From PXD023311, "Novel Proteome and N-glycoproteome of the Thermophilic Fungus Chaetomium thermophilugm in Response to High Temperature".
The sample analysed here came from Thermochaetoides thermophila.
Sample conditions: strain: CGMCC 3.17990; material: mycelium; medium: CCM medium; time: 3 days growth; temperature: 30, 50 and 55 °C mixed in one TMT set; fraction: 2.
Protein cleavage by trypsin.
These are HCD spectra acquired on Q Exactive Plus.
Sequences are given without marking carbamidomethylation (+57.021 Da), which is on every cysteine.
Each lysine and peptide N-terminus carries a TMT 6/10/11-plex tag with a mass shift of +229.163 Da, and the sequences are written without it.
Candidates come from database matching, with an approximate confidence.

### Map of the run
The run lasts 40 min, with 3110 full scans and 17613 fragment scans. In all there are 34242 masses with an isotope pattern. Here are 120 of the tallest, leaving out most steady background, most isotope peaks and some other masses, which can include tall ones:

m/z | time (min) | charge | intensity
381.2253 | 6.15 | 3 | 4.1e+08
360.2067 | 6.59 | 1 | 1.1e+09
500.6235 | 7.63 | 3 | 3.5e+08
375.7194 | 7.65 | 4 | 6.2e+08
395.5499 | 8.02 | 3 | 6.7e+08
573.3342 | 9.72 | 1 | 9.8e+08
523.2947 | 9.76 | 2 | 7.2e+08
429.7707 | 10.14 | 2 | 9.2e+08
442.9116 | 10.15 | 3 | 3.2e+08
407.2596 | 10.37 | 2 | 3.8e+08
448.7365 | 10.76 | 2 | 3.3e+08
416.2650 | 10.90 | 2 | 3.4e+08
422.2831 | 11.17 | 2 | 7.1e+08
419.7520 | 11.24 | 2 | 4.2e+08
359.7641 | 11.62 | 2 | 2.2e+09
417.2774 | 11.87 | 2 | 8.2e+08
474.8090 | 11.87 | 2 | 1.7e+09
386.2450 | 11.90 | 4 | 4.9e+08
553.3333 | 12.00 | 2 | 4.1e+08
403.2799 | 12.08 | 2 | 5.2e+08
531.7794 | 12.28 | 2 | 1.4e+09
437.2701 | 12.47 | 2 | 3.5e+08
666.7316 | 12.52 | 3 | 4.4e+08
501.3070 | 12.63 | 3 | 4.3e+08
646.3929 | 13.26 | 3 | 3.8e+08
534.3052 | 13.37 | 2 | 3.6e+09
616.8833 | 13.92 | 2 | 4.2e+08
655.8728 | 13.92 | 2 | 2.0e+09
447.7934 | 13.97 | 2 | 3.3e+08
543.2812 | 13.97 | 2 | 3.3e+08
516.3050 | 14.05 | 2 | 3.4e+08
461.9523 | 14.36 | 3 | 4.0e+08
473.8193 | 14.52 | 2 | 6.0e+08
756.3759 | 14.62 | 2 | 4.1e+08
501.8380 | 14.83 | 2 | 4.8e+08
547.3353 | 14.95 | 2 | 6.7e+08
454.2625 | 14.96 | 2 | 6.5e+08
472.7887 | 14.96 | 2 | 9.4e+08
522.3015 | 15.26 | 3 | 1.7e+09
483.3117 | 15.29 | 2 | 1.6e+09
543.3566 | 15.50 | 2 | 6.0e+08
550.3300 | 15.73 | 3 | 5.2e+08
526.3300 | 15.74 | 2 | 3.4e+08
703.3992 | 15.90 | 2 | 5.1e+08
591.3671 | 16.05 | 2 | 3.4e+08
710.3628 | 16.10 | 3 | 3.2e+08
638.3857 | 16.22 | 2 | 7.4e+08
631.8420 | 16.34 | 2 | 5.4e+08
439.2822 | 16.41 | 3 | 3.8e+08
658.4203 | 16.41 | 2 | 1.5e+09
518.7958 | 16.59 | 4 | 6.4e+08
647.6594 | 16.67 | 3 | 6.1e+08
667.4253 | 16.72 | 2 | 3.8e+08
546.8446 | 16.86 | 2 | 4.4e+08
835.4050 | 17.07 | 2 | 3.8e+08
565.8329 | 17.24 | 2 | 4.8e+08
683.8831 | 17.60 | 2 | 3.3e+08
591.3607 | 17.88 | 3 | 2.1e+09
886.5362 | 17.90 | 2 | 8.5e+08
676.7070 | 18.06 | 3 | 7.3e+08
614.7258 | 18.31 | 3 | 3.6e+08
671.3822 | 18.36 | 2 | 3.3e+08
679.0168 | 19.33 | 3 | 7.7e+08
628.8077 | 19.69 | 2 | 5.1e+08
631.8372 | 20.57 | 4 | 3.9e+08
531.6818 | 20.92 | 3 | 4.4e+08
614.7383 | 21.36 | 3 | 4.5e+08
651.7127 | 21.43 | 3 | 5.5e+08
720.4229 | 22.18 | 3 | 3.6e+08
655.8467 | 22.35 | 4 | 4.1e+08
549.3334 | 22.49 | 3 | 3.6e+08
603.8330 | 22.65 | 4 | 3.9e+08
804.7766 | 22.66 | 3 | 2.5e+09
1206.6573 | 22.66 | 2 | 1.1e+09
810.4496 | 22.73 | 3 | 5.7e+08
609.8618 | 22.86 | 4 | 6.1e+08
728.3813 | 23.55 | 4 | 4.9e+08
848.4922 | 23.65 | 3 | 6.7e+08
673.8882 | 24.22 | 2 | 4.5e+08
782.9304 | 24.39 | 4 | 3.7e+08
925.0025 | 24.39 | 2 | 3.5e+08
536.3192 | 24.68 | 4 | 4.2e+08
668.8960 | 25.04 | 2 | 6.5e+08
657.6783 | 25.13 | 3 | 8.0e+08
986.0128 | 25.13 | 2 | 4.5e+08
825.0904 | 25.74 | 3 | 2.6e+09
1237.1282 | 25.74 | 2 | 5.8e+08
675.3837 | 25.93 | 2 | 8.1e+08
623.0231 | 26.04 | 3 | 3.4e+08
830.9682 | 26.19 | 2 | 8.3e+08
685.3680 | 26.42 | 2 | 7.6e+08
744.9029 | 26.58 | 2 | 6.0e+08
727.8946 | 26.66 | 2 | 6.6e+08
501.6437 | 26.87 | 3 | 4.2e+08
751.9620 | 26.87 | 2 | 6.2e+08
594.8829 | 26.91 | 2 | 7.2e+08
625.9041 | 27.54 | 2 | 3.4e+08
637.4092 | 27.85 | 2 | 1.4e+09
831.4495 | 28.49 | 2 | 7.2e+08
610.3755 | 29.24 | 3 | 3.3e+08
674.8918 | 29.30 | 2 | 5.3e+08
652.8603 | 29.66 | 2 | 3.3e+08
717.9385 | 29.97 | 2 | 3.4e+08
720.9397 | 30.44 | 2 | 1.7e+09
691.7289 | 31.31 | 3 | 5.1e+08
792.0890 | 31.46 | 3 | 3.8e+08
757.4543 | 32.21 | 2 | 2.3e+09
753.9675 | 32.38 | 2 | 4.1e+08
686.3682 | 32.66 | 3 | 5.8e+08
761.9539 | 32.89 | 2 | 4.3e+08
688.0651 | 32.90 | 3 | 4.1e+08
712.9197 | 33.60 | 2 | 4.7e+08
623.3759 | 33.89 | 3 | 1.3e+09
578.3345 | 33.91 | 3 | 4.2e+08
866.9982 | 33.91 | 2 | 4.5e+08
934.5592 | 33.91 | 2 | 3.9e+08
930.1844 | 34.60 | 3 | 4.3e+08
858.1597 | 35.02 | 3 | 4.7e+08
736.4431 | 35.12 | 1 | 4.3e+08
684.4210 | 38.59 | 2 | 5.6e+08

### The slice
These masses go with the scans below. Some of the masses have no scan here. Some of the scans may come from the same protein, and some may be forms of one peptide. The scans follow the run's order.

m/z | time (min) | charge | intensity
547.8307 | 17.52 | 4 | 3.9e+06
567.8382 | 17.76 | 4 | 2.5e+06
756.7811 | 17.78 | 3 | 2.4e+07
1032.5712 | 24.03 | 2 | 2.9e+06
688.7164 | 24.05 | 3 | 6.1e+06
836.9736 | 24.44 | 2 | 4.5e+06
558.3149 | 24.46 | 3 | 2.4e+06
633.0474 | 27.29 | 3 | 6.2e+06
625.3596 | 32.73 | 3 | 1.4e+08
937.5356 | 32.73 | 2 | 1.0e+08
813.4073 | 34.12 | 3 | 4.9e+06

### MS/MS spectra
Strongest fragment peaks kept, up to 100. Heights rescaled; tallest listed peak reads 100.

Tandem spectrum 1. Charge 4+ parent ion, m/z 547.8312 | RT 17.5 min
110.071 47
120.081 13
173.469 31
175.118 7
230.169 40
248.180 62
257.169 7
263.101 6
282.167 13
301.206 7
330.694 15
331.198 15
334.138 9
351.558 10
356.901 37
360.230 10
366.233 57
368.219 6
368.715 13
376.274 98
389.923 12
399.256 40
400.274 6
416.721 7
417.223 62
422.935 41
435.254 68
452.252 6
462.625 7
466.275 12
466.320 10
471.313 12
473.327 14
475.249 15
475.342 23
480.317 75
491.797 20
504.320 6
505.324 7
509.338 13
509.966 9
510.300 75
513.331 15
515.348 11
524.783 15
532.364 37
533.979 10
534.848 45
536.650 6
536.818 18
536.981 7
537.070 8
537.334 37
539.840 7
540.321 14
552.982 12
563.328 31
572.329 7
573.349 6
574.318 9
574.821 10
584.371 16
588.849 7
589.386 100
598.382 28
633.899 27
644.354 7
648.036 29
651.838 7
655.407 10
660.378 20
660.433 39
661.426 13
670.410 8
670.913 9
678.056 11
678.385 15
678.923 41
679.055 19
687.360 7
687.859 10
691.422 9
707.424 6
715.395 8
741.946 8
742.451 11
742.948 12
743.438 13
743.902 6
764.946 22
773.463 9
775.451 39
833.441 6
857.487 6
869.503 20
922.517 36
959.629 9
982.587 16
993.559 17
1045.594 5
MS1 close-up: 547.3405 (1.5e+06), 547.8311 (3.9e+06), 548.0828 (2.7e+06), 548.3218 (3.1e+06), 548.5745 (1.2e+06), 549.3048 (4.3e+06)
Peak identities:
  376.274 y1 +K
  475.342 y2 +V
  532.364 y3 +G
  589.386 y4 +G
  775.451 y6 +DA
  922.517 y7 +F
  993.559 y8 +A
  959.629 b5
  480.317 b5 2+
  366.233 b6 3+ +H
  598.382 b7 2+ +V
  399.256 b7 3+
  633.899 b8 2+ +A
  422.935 b8 3+
  764.946 b10 2+ +FD
  510.300 b10 3+
  533.979 b11 3+ +A
  552.982 b12 3+ +G
  857.487 b13 2+ +G
  471.313 b5-H2O 2+
  539.840 b6-H2O 2+
  263.101 int(FD)
  334.138 int(AFD)
  110.071 Imm-H
  120.081 Imm-F
  230.169 intact tag
Ranked matches:
1) KGLTTHVAFDAGGVK [0.99]
Probable second peptide in the scan: RGPLTDLPPPPPR (3+), giving y1 175.118, y4 466.275, y5 563.328, y6 660.378, y7 773.463, b6 869.503, b7 982.587

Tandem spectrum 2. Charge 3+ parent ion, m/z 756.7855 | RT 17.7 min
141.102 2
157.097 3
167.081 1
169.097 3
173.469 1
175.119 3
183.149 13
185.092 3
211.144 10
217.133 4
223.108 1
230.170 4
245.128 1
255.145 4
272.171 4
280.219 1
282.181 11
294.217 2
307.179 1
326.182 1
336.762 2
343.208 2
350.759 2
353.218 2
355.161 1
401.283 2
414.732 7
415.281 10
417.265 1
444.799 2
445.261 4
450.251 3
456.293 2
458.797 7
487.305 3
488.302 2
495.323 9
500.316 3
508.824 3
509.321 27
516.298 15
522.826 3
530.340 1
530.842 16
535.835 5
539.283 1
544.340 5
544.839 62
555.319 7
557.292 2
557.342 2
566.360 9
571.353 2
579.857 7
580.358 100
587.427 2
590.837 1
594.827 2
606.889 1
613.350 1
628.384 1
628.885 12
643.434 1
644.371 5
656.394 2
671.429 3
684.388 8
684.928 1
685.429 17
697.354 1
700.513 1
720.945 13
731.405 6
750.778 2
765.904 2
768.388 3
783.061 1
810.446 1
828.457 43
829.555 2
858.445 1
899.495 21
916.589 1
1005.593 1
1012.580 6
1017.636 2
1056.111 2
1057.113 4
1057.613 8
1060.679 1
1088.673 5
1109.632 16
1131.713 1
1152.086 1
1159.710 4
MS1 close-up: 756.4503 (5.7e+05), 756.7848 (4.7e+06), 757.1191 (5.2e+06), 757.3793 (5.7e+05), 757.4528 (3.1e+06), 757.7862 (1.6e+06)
Peak identities:
  175.119 y1 +R
  272.171 y2 +P
  343.208 y3 +A
  456.293 y4 +L
  557.342 y5 +T
  644.371 y6 +S
  731.405 y7 +S
  828.457 y8 +P
  414.732 y8 2+
  899.495 y9 +A
  450.251 y9 2+
  1012.580 y10 +I
  1109.632 y11 +P
  555.319 y11 2+
  590.837 y12 2+ +A
  587.427 b1 +K
  294.217 b1 2+
  700.513 b2 +L
  350.759 b2 2+
  829.555 b3 +E
  415.281 b3 2+
  916.589 b4 +S
  458.797 b4 2+
  1017.636 b5 +T
  509.321 b5 2+
  1088.673 b6 +A
  544.839 b6 2+
  1159.710 b7 +A
  580.358 b7 2+
  628.885 b8 2+ +P
  685.429 b9 2+ +I
  720.945 b10 2+ +A
  255.145 y2-NH3
  326.182 y3-NH3
  810.446 y8-H2O
  500.316 b5-H2O 2+
  535.835 b6-H2O 2+
  571.353 b7-H2O 2+
  1060.679 a6
  1131.713 a7
  750.778 parent-H2O 3+
  141.102 int(AP-CO)
  157.097 int(PS-CO)
  167.081 int(PS-H2O)
  169.097 int(AP)
  183.149 int(PI-CO)
  185.092 int(PS)
  211.144 int(PI)
  282.181 int(API)
  353.218 int(AAPI)
  557.292 int(PSSTLA)
  230.170 intact tag
Ranked matches:
1) KLESTAAPIAPSSTLAPR [0.90]

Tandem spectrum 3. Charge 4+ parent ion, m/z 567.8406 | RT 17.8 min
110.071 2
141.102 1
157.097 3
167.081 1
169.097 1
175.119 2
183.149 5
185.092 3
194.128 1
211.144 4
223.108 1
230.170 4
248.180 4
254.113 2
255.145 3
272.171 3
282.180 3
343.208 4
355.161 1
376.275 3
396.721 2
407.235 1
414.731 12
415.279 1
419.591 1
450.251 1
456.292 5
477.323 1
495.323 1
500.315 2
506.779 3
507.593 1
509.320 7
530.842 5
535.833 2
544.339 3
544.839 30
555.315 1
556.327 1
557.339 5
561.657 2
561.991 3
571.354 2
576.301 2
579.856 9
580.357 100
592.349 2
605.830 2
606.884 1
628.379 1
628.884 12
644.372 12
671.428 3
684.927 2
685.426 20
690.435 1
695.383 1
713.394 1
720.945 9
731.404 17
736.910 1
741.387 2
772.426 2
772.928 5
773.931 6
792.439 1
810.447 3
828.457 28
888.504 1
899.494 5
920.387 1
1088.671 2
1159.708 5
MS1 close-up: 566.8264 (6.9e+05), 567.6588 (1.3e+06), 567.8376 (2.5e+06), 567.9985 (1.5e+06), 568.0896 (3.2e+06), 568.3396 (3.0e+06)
The same neutral mass as scan 2, in a different charge state and at about the same time. Shared peaks include scan 2's y5, y6, y7, y8, y8 2+, y9, y9 2+ and y11 2+.
Peak identities:
  175.119 y1 +R
  272.171 y2 +P
  343.208 y3 +A
  456.292 y4 +L
  557.339 y5 +T
  644.372 y6 +S
  731.404 y7 +S
  828.457 y8 +P
  414.731 y8 2+
  899.494 y9 +A
  450.251 y9 2+
  555.315 y11 2+ +PI
  415.279 b3 2+ +KLE
  509.320 b5 2+ +ST
  1088.671 b6 +A
  544.839 b6 2+
  1159.708 b7 +A
  580.357 b7 2+
  628.884 b8 2+ +P
  685.426 b9 2+ +I
  720.945 b10 2+ +A
  255.145 y2-NH3
  713.394 y7-H2O
  810.447 y8-H2O
  500.315 b5-H2O 2+
  535.833 b6-H2O 2+
  571.354 b7-H2O 2+
  141.102 int(AP-CO)
  157.097 int(PS-CO)
  167.081 int(PS-H2O)
  169.097 int(AP)
  183.149 int(PI-CO)
  185.092 int(PS)
  211.144 int(PI)
  282.180 int(API)
  230.170 intact tag
Ranked matches:
1) KLESTAAPIAPSSTLAPR [0.90]

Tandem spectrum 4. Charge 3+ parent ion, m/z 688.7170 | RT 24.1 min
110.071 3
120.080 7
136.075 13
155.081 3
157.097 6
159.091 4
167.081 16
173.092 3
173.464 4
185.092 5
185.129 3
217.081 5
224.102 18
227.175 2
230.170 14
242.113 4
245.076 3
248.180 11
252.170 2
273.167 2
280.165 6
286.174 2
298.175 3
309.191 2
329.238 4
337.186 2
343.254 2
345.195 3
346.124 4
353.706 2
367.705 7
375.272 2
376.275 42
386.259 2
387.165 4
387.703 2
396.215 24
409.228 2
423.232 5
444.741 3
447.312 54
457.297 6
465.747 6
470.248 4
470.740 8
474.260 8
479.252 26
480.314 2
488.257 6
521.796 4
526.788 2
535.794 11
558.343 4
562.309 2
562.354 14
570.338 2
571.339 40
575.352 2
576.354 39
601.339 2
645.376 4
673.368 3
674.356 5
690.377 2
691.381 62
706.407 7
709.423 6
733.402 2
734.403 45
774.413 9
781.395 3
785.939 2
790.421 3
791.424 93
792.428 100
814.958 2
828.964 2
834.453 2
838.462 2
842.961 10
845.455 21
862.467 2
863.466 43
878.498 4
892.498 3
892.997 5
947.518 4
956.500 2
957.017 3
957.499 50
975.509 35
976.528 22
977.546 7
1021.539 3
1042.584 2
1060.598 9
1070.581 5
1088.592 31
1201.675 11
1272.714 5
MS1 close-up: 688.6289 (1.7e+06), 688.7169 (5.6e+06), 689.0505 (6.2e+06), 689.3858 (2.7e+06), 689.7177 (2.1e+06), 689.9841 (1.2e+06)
Peak identities:
  376.275 y1 +K
  447.312 y2 +A
  576.354 y3 +E
  691.381 y4 +N[Deamidated]
  792.428 y5 +T
  863.466 y6 +A
  329.238 b1 +V
  386.259 b2 +G
  457.297 b3 +A
  571.339 b4 +N
  734.403 b5 +Y
  791.424 b6 +G
  975.509 b8 +PS
  1088.592 b9 +L
  1201.675 b10 +L
  1272.714 b11 +A
  558.343 y3-H2O
  280.165 y3-NH3 2+
  673.368 y4-H2O
  674.356 y4-NH3
  337.186 y4-H2O 2+
  845.455 y6-H2O
  423.232 y6-H2O 2+
  957.499 b8-H2O
  1070.581 b9-H2O
  706.407 a5
  947.518 a8
  1060.598 a9
  155.081 int(GP)
  157.097 int(PS-CO)
  167.081 int(PS-H2O)
  173.092 int(AT)
  185.092 int(PS)
  185.129 int(LA)
  217.081 int(TN[Deamidated])
  224.102 int(GPS-H2O)
  227.175 int(LL)
  242.113 int(GPS)
  245.076 int(N[Deamidated]E)
  286.174 int(LAT)
  298.175 int(PSL)
  346.124 int(TN[Deamidated]E)
  136.075 Imm-Y
  230.170 intact tag
Ranked matches:
1) VGANYGPSLLATN[Deamidated]EAK [0.99]

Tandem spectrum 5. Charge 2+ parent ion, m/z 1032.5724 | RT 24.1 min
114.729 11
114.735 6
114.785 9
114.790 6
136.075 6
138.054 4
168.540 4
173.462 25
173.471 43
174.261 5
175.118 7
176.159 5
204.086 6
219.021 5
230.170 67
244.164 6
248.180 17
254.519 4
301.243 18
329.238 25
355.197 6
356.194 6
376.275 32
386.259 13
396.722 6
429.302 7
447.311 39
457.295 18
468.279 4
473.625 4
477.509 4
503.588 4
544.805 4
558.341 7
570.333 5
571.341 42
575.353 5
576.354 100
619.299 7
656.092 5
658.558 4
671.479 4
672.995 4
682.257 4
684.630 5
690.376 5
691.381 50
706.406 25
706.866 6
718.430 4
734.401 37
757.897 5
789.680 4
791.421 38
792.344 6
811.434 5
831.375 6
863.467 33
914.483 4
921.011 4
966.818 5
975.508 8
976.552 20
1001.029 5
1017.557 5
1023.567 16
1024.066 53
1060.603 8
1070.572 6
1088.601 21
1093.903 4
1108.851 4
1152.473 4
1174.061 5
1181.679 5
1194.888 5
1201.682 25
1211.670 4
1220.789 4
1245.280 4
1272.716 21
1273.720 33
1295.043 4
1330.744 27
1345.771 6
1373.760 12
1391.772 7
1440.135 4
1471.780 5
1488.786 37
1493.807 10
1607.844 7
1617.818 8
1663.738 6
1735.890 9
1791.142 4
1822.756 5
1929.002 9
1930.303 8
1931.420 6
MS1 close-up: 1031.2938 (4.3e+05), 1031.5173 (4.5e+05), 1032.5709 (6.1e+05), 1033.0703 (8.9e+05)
Same neutral mass as scan 4, at another charge and at about the same time. Shared peaks include scan 4's b9, b10, b11, y1, y2, y3, y4 and y6.
Peak identities:
  376.275 y1 +K
  447.311 y2 +A
  576.354 y3 +E
  691.381 y4 +N[Deamidated]
  863.467 y6 +AT
  976.552 y7 +L
  1273.720 y10 +PSL
  1330.744 y11 +G
  1493.807 y12 +Y
  1607.844 y13 +N
  1735.890 y15 +GA
  329.238 b1 +V
  386.259 b2 +G
  457.295 b3 +A
  571.341 b4 +N
  734.401 b5 +Y
  791.421 b6 +G
  975.508 b8 +PS
  1088.601 b9 +L
  1201.682 b10 +L
  1272.716 b11 +A
  1373.760 b12 +T
  1488.786 b13 +N[Deamidated]
  1617.818 b14 +E
  558.341 y3-H2O
  1070.572 b9-H2O
  301.243 a1
  429.302 a3
  706.406 a5
  1060.603 a9
  1345.771 a12
  1023.567 parent-H2O 2+
  1024.066 parent-NH3 2+
  355.197 int(GPSL)
  136.075 Imm-Y
  230.170 intact tag
Ranked matches:
1) VGANYGPSLLATN[Deamidated]EAK [0.99]

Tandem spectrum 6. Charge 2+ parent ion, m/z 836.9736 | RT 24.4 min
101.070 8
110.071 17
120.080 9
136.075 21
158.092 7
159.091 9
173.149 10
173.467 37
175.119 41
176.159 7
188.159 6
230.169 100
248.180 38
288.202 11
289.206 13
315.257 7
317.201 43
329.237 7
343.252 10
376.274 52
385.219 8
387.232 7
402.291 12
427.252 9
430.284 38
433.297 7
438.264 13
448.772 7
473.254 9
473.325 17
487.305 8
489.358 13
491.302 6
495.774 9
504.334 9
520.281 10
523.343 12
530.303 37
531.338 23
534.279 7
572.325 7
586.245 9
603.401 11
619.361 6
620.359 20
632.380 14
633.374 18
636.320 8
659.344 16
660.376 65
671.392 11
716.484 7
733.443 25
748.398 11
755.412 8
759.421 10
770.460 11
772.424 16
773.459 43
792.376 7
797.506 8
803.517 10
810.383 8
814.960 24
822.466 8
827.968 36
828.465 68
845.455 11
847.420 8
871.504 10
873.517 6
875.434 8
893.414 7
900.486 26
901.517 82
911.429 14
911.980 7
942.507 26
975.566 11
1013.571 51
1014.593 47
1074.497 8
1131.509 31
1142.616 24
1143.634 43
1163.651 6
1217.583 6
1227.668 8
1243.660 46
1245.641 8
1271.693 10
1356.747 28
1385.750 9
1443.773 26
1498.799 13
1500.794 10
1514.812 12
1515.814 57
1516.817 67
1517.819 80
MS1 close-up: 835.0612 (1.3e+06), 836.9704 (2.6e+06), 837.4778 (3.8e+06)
Peak identities:
  175.119 y1 +R
  288.202 y2 +L
  530.303 y4 +QN
  659.344 y5 +E
  772.424 y6 +I
  900.486 y7 +Q
  1013.571 y8 +L
  1142.616 y9 +E
  1243.660 y10 +T
  1356.747 y11 +L
  317.201 b1 +S
  430.284 b2 +L
  531.338 b3 +T
  660.376 b4 +E
  773.459 b5 +L
  901.517 b6 +Q
  1014.593 b7 +I
  1143.634 b8 +E
  1271.693 b9 +Q
  1385.750 b10 +N
  158.092 y1-NH3
  385.219 y3-NH3
  755.412 y6-NH3
  289.206 a1
  402.291 a2
  632.380 a4
  873.517 a6
  827.968 parent-H2O 2+
  828.465 parent-NH3 2+
  101.070 Imm-Q
  230.169 intact tag
Ranked matches:
1) SLTELQIEQNLR [0.99]

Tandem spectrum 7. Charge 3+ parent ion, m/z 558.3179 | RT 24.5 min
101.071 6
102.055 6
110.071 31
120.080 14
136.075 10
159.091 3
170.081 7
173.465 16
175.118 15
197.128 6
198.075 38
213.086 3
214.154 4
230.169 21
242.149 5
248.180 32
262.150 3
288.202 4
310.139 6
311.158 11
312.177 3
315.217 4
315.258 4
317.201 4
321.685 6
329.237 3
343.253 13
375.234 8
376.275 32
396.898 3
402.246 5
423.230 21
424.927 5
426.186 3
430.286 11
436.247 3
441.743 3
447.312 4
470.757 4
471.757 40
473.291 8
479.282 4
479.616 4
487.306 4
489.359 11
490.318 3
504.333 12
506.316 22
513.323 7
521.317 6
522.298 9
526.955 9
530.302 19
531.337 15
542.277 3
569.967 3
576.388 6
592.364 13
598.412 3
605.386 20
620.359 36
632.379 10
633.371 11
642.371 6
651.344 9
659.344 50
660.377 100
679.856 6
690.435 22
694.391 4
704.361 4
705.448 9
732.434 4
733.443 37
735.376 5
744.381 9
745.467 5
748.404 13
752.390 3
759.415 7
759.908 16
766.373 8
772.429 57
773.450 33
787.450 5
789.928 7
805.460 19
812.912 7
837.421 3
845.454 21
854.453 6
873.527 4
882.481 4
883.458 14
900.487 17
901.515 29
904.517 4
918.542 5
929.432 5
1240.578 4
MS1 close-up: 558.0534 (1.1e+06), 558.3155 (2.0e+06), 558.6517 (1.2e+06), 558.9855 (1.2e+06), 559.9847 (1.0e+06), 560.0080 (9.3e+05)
The same neutral mass as scan 6, in a different charge state and at about the same time. Shared peaks include scan 6's b5, b6, y1, y2, y4, y5, y6 and y7.
Peak identities:
  175.118 y1 +R
  288.202 y2 +L
  402.246 y3 +N
  530.302 y4 +Q
  659.344 y5 +E
  772.429 y6 +I
  900.487 y7 +Q
  317.201 b1 +S
  430.286 b2 +L
  531.337 b3 +T
  660.377 b4 +E
  773.450 b5 +L
  901.515 b6 +Q
  882.481 y7-H2O
  883.458 y7-NH3
  441.743 y7-H2O 2+
  513.323 b3-H2O
  642.371 b4-H2O
  632.379 a4
  745.467 a5
  873.527 a6
  101.071 Imm-Q
  102.055 Imm-E
  230.169 intact tag
Ranked matches:
1) SLTELQIEQNLR [0.99]

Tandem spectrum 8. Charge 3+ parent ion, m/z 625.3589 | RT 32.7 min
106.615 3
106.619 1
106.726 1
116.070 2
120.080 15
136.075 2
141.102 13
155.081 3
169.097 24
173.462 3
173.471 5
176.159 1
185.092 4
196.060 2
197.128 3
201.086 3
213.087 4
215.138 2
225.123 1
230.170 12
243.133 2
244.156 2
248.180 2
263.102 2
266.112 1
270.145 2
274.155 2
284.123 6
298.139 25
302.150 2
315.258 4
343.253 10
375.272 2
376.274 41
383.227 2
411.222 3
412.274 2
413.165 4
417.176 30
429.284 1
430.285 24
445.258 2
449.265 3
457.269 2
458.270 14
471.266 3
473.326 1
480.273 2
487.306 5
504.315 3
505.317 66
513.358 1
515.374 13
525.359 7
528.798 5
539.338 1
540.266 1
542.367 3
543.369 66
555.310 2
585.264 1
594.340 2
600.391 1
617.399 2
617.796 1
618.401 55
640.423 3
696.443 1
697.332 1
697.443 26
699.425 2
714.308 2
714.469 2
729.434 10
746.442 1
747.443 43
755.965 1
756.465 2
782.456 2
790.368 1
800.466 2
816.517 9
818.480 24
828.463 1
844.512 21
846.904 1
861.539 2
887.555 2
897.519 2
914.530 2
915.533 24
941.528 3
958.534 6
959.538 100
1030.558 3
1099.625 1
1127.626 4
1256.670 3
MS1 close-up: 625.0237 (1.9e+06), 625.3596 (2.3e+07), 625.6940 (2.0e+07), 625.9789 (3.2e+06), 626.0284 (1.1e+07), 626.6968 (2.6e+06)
Peak identities:
  376.274 y1 +K
  505.317 y2 +E
  618.401 y3 +L
  747.443 y4 +E
  818.480 y5 +A
  915.533 y6 +P
  458.270 y6 2+
  1030.558 y7 +D
  343.253 b1 +I
  430.285 b2 +S
  543.369 b3 +L
  640.423 b4 +P
  697.443 b5 +G
  844.512 b6 +F
  959.538 b7 +D
  1127.626 b9 +PA
  1256.670 b10 +E
  487.306 y2-H2O
  244.156 y2-H2O 2+
  600.391 y3-H2O
  729.434 y4-H2O
  800.466 y5-H2O
  897.519 y6-H2O
  449.265 y6-H2O 2+
  412.274 b2-H2O
  525.359 b3-H2O
  941.528 b7-H2O
  315.258 a1
  515.374 a3
  816.517 a6
  141.102 int(PA-CO)
  155.081 int(PG)
  169.097 int(PA)
  185.092 int(DP-CO)
  201.086 int(AE)
  213.087 int(DP)
  215.138 int(EL-CO)
  225.123 int(EL-H2O)
  243.133 int(EL)
  263.102 int(FD)
  284.123 int(DPA)
  298.139 int(PAE)
  302.150 int(PGF)
  411.222 int(PAEL)
  413.165 int(DPAE)
  417.176 int(PGFD)
  540.266 int(PAELE)
  585.264 int(PGFDPA)
  120.080 Imm-F
  230.170 intact tag
Ranked matches:
1) ISLPGFDPAELEK [0.99]

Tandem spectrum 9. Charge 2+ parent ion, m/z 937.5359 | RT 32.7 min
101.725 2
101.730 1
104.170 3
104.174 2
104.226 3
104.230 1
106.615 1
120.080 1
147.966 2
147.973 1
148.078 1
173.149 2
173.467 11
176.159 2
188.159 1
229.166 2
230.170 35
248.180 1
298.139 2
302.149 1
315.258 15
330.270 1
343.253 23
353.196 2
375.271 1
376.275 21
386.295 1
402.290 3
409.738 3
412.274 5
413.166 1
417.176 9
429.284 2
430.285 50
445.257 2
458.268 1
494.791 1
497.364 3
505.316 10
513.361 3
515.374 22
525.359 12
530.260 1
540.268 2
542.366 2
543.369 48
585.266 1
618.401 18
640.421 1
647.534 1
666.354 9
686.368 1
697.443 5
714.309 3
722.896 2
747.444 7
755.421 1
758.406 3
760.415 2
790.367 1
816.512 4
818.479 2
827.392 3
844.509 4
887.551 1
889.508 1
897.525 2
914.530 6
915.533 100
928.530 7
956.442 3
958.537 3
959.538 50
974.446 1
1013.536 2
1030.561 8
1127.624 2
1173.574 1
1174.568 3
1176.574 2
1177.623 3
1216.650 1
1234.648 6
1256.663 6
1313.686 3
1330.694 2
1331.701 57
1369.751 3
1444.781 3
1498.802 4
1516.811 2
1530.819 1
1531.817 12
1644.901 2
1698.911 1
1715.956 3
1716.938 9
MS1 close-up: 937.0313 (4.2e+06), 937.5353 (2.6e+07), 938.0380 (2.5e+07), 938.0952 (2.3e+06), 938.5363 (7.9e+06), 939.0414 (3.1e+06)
The same neutral mass as scan 8, in a different charge state and at about the same time. The peaks in common include that scan's y1, y2, y3, y4, y5, y6, y6 2+ and y7.
Peak identities:
  376.275 y1 +K
  505.316 y2 +E
  618.401 y3 +L
  747.444 y4 +E
  818.479 y5 +A
  915.533 y6 +P
  458.268 y6 2+
  1030.561 y7 +D
  1177.623 y8 +F
  1234.648 y9 +G
  1331.701 y10 +P
  666.354 y10 2+
  1444.781 y11 +L
  722.896 y11 2+
  1531.817 y12 +S
  343.253 b1 +I
  430.285 b2 +S
  543.369 b3 +L
  640.421 b4 +P
  697.443 b5 +G
  844.509 b6 +F
  959.538 b7 +D
  1127.624 b9 +PA
  1256.663 b10 +E
  1369.751 b11 +L
  1498.802 b12 +E
  897.525 y6-H2O
  1013.536 y7-NH3
  1313.686 y10-H2O
  412.274 b2-H2O
  525.359 b3-H2O
  315.258 a1
  402.290 a2
  515.374 a3
  816.512 a6
  928.530 parent-H2O 2+
  298.139 int(PAE)
  302.149 int(PGF)
  413.166 int(DPAE)
  417.176 int(PGFD)
  540.268 int(PAELE)
  585.266 int(PGFDPA)
  120.080 Imm-F
  230.170 intact tag
Ranked matches:
1) ISLPGFDPAELEK [0.99]

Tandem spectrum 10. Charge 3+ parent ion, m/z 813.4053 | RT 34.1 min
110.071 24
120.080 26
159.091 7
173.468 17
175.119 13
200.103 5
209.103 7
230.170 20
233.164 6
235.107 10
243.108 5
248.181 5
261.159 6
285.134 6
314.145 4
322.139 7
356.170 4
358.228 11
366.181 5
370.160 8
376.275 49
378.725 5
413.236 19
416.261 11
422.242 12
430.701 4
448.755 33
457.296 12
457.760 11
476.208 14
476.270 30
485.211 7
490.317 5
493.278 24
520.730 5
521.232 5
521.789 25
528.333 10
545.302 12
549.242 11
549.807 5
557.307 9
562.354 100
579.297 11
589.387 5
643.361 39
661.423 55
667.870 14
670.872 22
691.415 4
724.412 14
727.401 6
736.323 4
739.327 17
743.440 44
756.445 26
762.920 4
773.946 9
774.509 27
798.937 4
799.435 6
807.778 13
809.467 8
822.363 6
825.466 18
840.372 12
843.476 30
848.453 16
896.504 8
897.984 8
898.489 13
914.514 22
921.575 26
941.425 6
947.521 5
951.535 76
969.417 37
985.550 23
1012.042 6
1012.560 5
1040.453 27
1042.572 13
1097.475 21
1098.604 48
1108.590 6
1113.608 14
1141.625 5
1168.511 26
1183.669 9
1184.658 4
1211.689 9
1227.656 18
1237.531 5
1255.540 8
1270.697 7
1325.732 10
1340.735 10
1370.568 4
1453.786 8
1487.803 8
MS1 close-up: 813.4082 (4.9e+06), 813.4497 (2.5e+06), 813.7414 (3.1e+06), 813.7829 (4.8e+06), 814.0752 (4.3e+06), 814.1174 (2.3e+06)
Peak identities:
  376.275 y1 +K
  562.354 y2 +W
  661.423 y3 +V
  774.509 y4 +L
  921.575 y5 +F
  1183.669 y7 +N[Deamidated]F
  1270.697 y8 +S
  579.297 b3 +EGY
  739.327 b4 +C
  840.372 b5 +T
  969.417 b6 +E
  1040.453 b7 +A
  1097.475 b8 +G
  1168.511 b9 +A
  1255.540 b10 +S
  1370.568 b11 +N[Deamidated]
  822.363 b5-H2O
  1237.531 b10-H2O
  941.425 a6
  200.103 int(AGA)
  120.080 Imm-F
  159.091 Imm-W
  230.170 intact tag
Ranked matches:
1) EGYCTEAGASN[Deamidated]FFLVWK [0.98]

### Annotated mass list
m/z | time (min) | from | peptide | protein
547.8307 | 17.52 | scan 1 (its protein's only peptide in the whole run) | KGLTTHVAFDAGGVK | VOC domain-containing protein (G0SAF2) (rests on one peptide)
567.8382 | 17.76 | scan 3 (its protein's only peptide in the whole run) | KLESTAAPIAPSSTLAPR | Endonuclease (G0SHB9) (rests on one peptide)
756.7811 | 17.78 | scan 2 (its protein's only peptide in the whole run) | KLESTAAPIAPSSTLAPR | Endonuclease (G0SHB9) (rests on one peptide)
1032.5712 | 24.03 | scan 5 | VGANYGPSLLATN[Deamidated]EAK | Branched-chain-amino-acid aminotransferase (G0SE93)
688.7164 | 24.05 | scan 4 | VGANYGPSLLATN[Deamidated]EAK | Branched-chain-amino-acid aminotransferase (G0SE93)
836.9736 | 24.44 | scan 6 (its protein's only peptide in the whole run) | SLTELQIEQNLR | Ubiquitin carboxyl-terminal hydrolase (G0S9W4) (rests on one peptide)
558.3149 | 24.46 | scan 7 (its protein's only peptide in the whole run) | SLTELQIEQNLR | Ubiquitin carboxyl-terminal hydrolase (G0S9W4) (rests on one peptide)
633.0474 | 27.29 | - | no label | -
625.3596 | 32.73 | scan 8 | ISLPGFDPAELEK | Branched-chain-amino-acid aminotransferase (G0SE93)
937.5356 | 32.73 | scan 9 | ISLPGFDPAELEK | Branched-chain-amino-acid aminotransferase (G0SE93)
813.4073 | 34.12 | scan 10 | EGYCTEAGASN[Deamidated]FFLVWK | Branched-chain-amino-acid aminotransferase (G0SE93)

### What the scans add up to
- Scans 4, 5, 8, 9 and 10: 3 peptides of Branched-chain-amino-acid aminotransferase (CTHT_0062930, G0SE93, Chaetomium thermophilum). These scans cover residues 148-160, 245-260 and 274-290 of its 415 residues.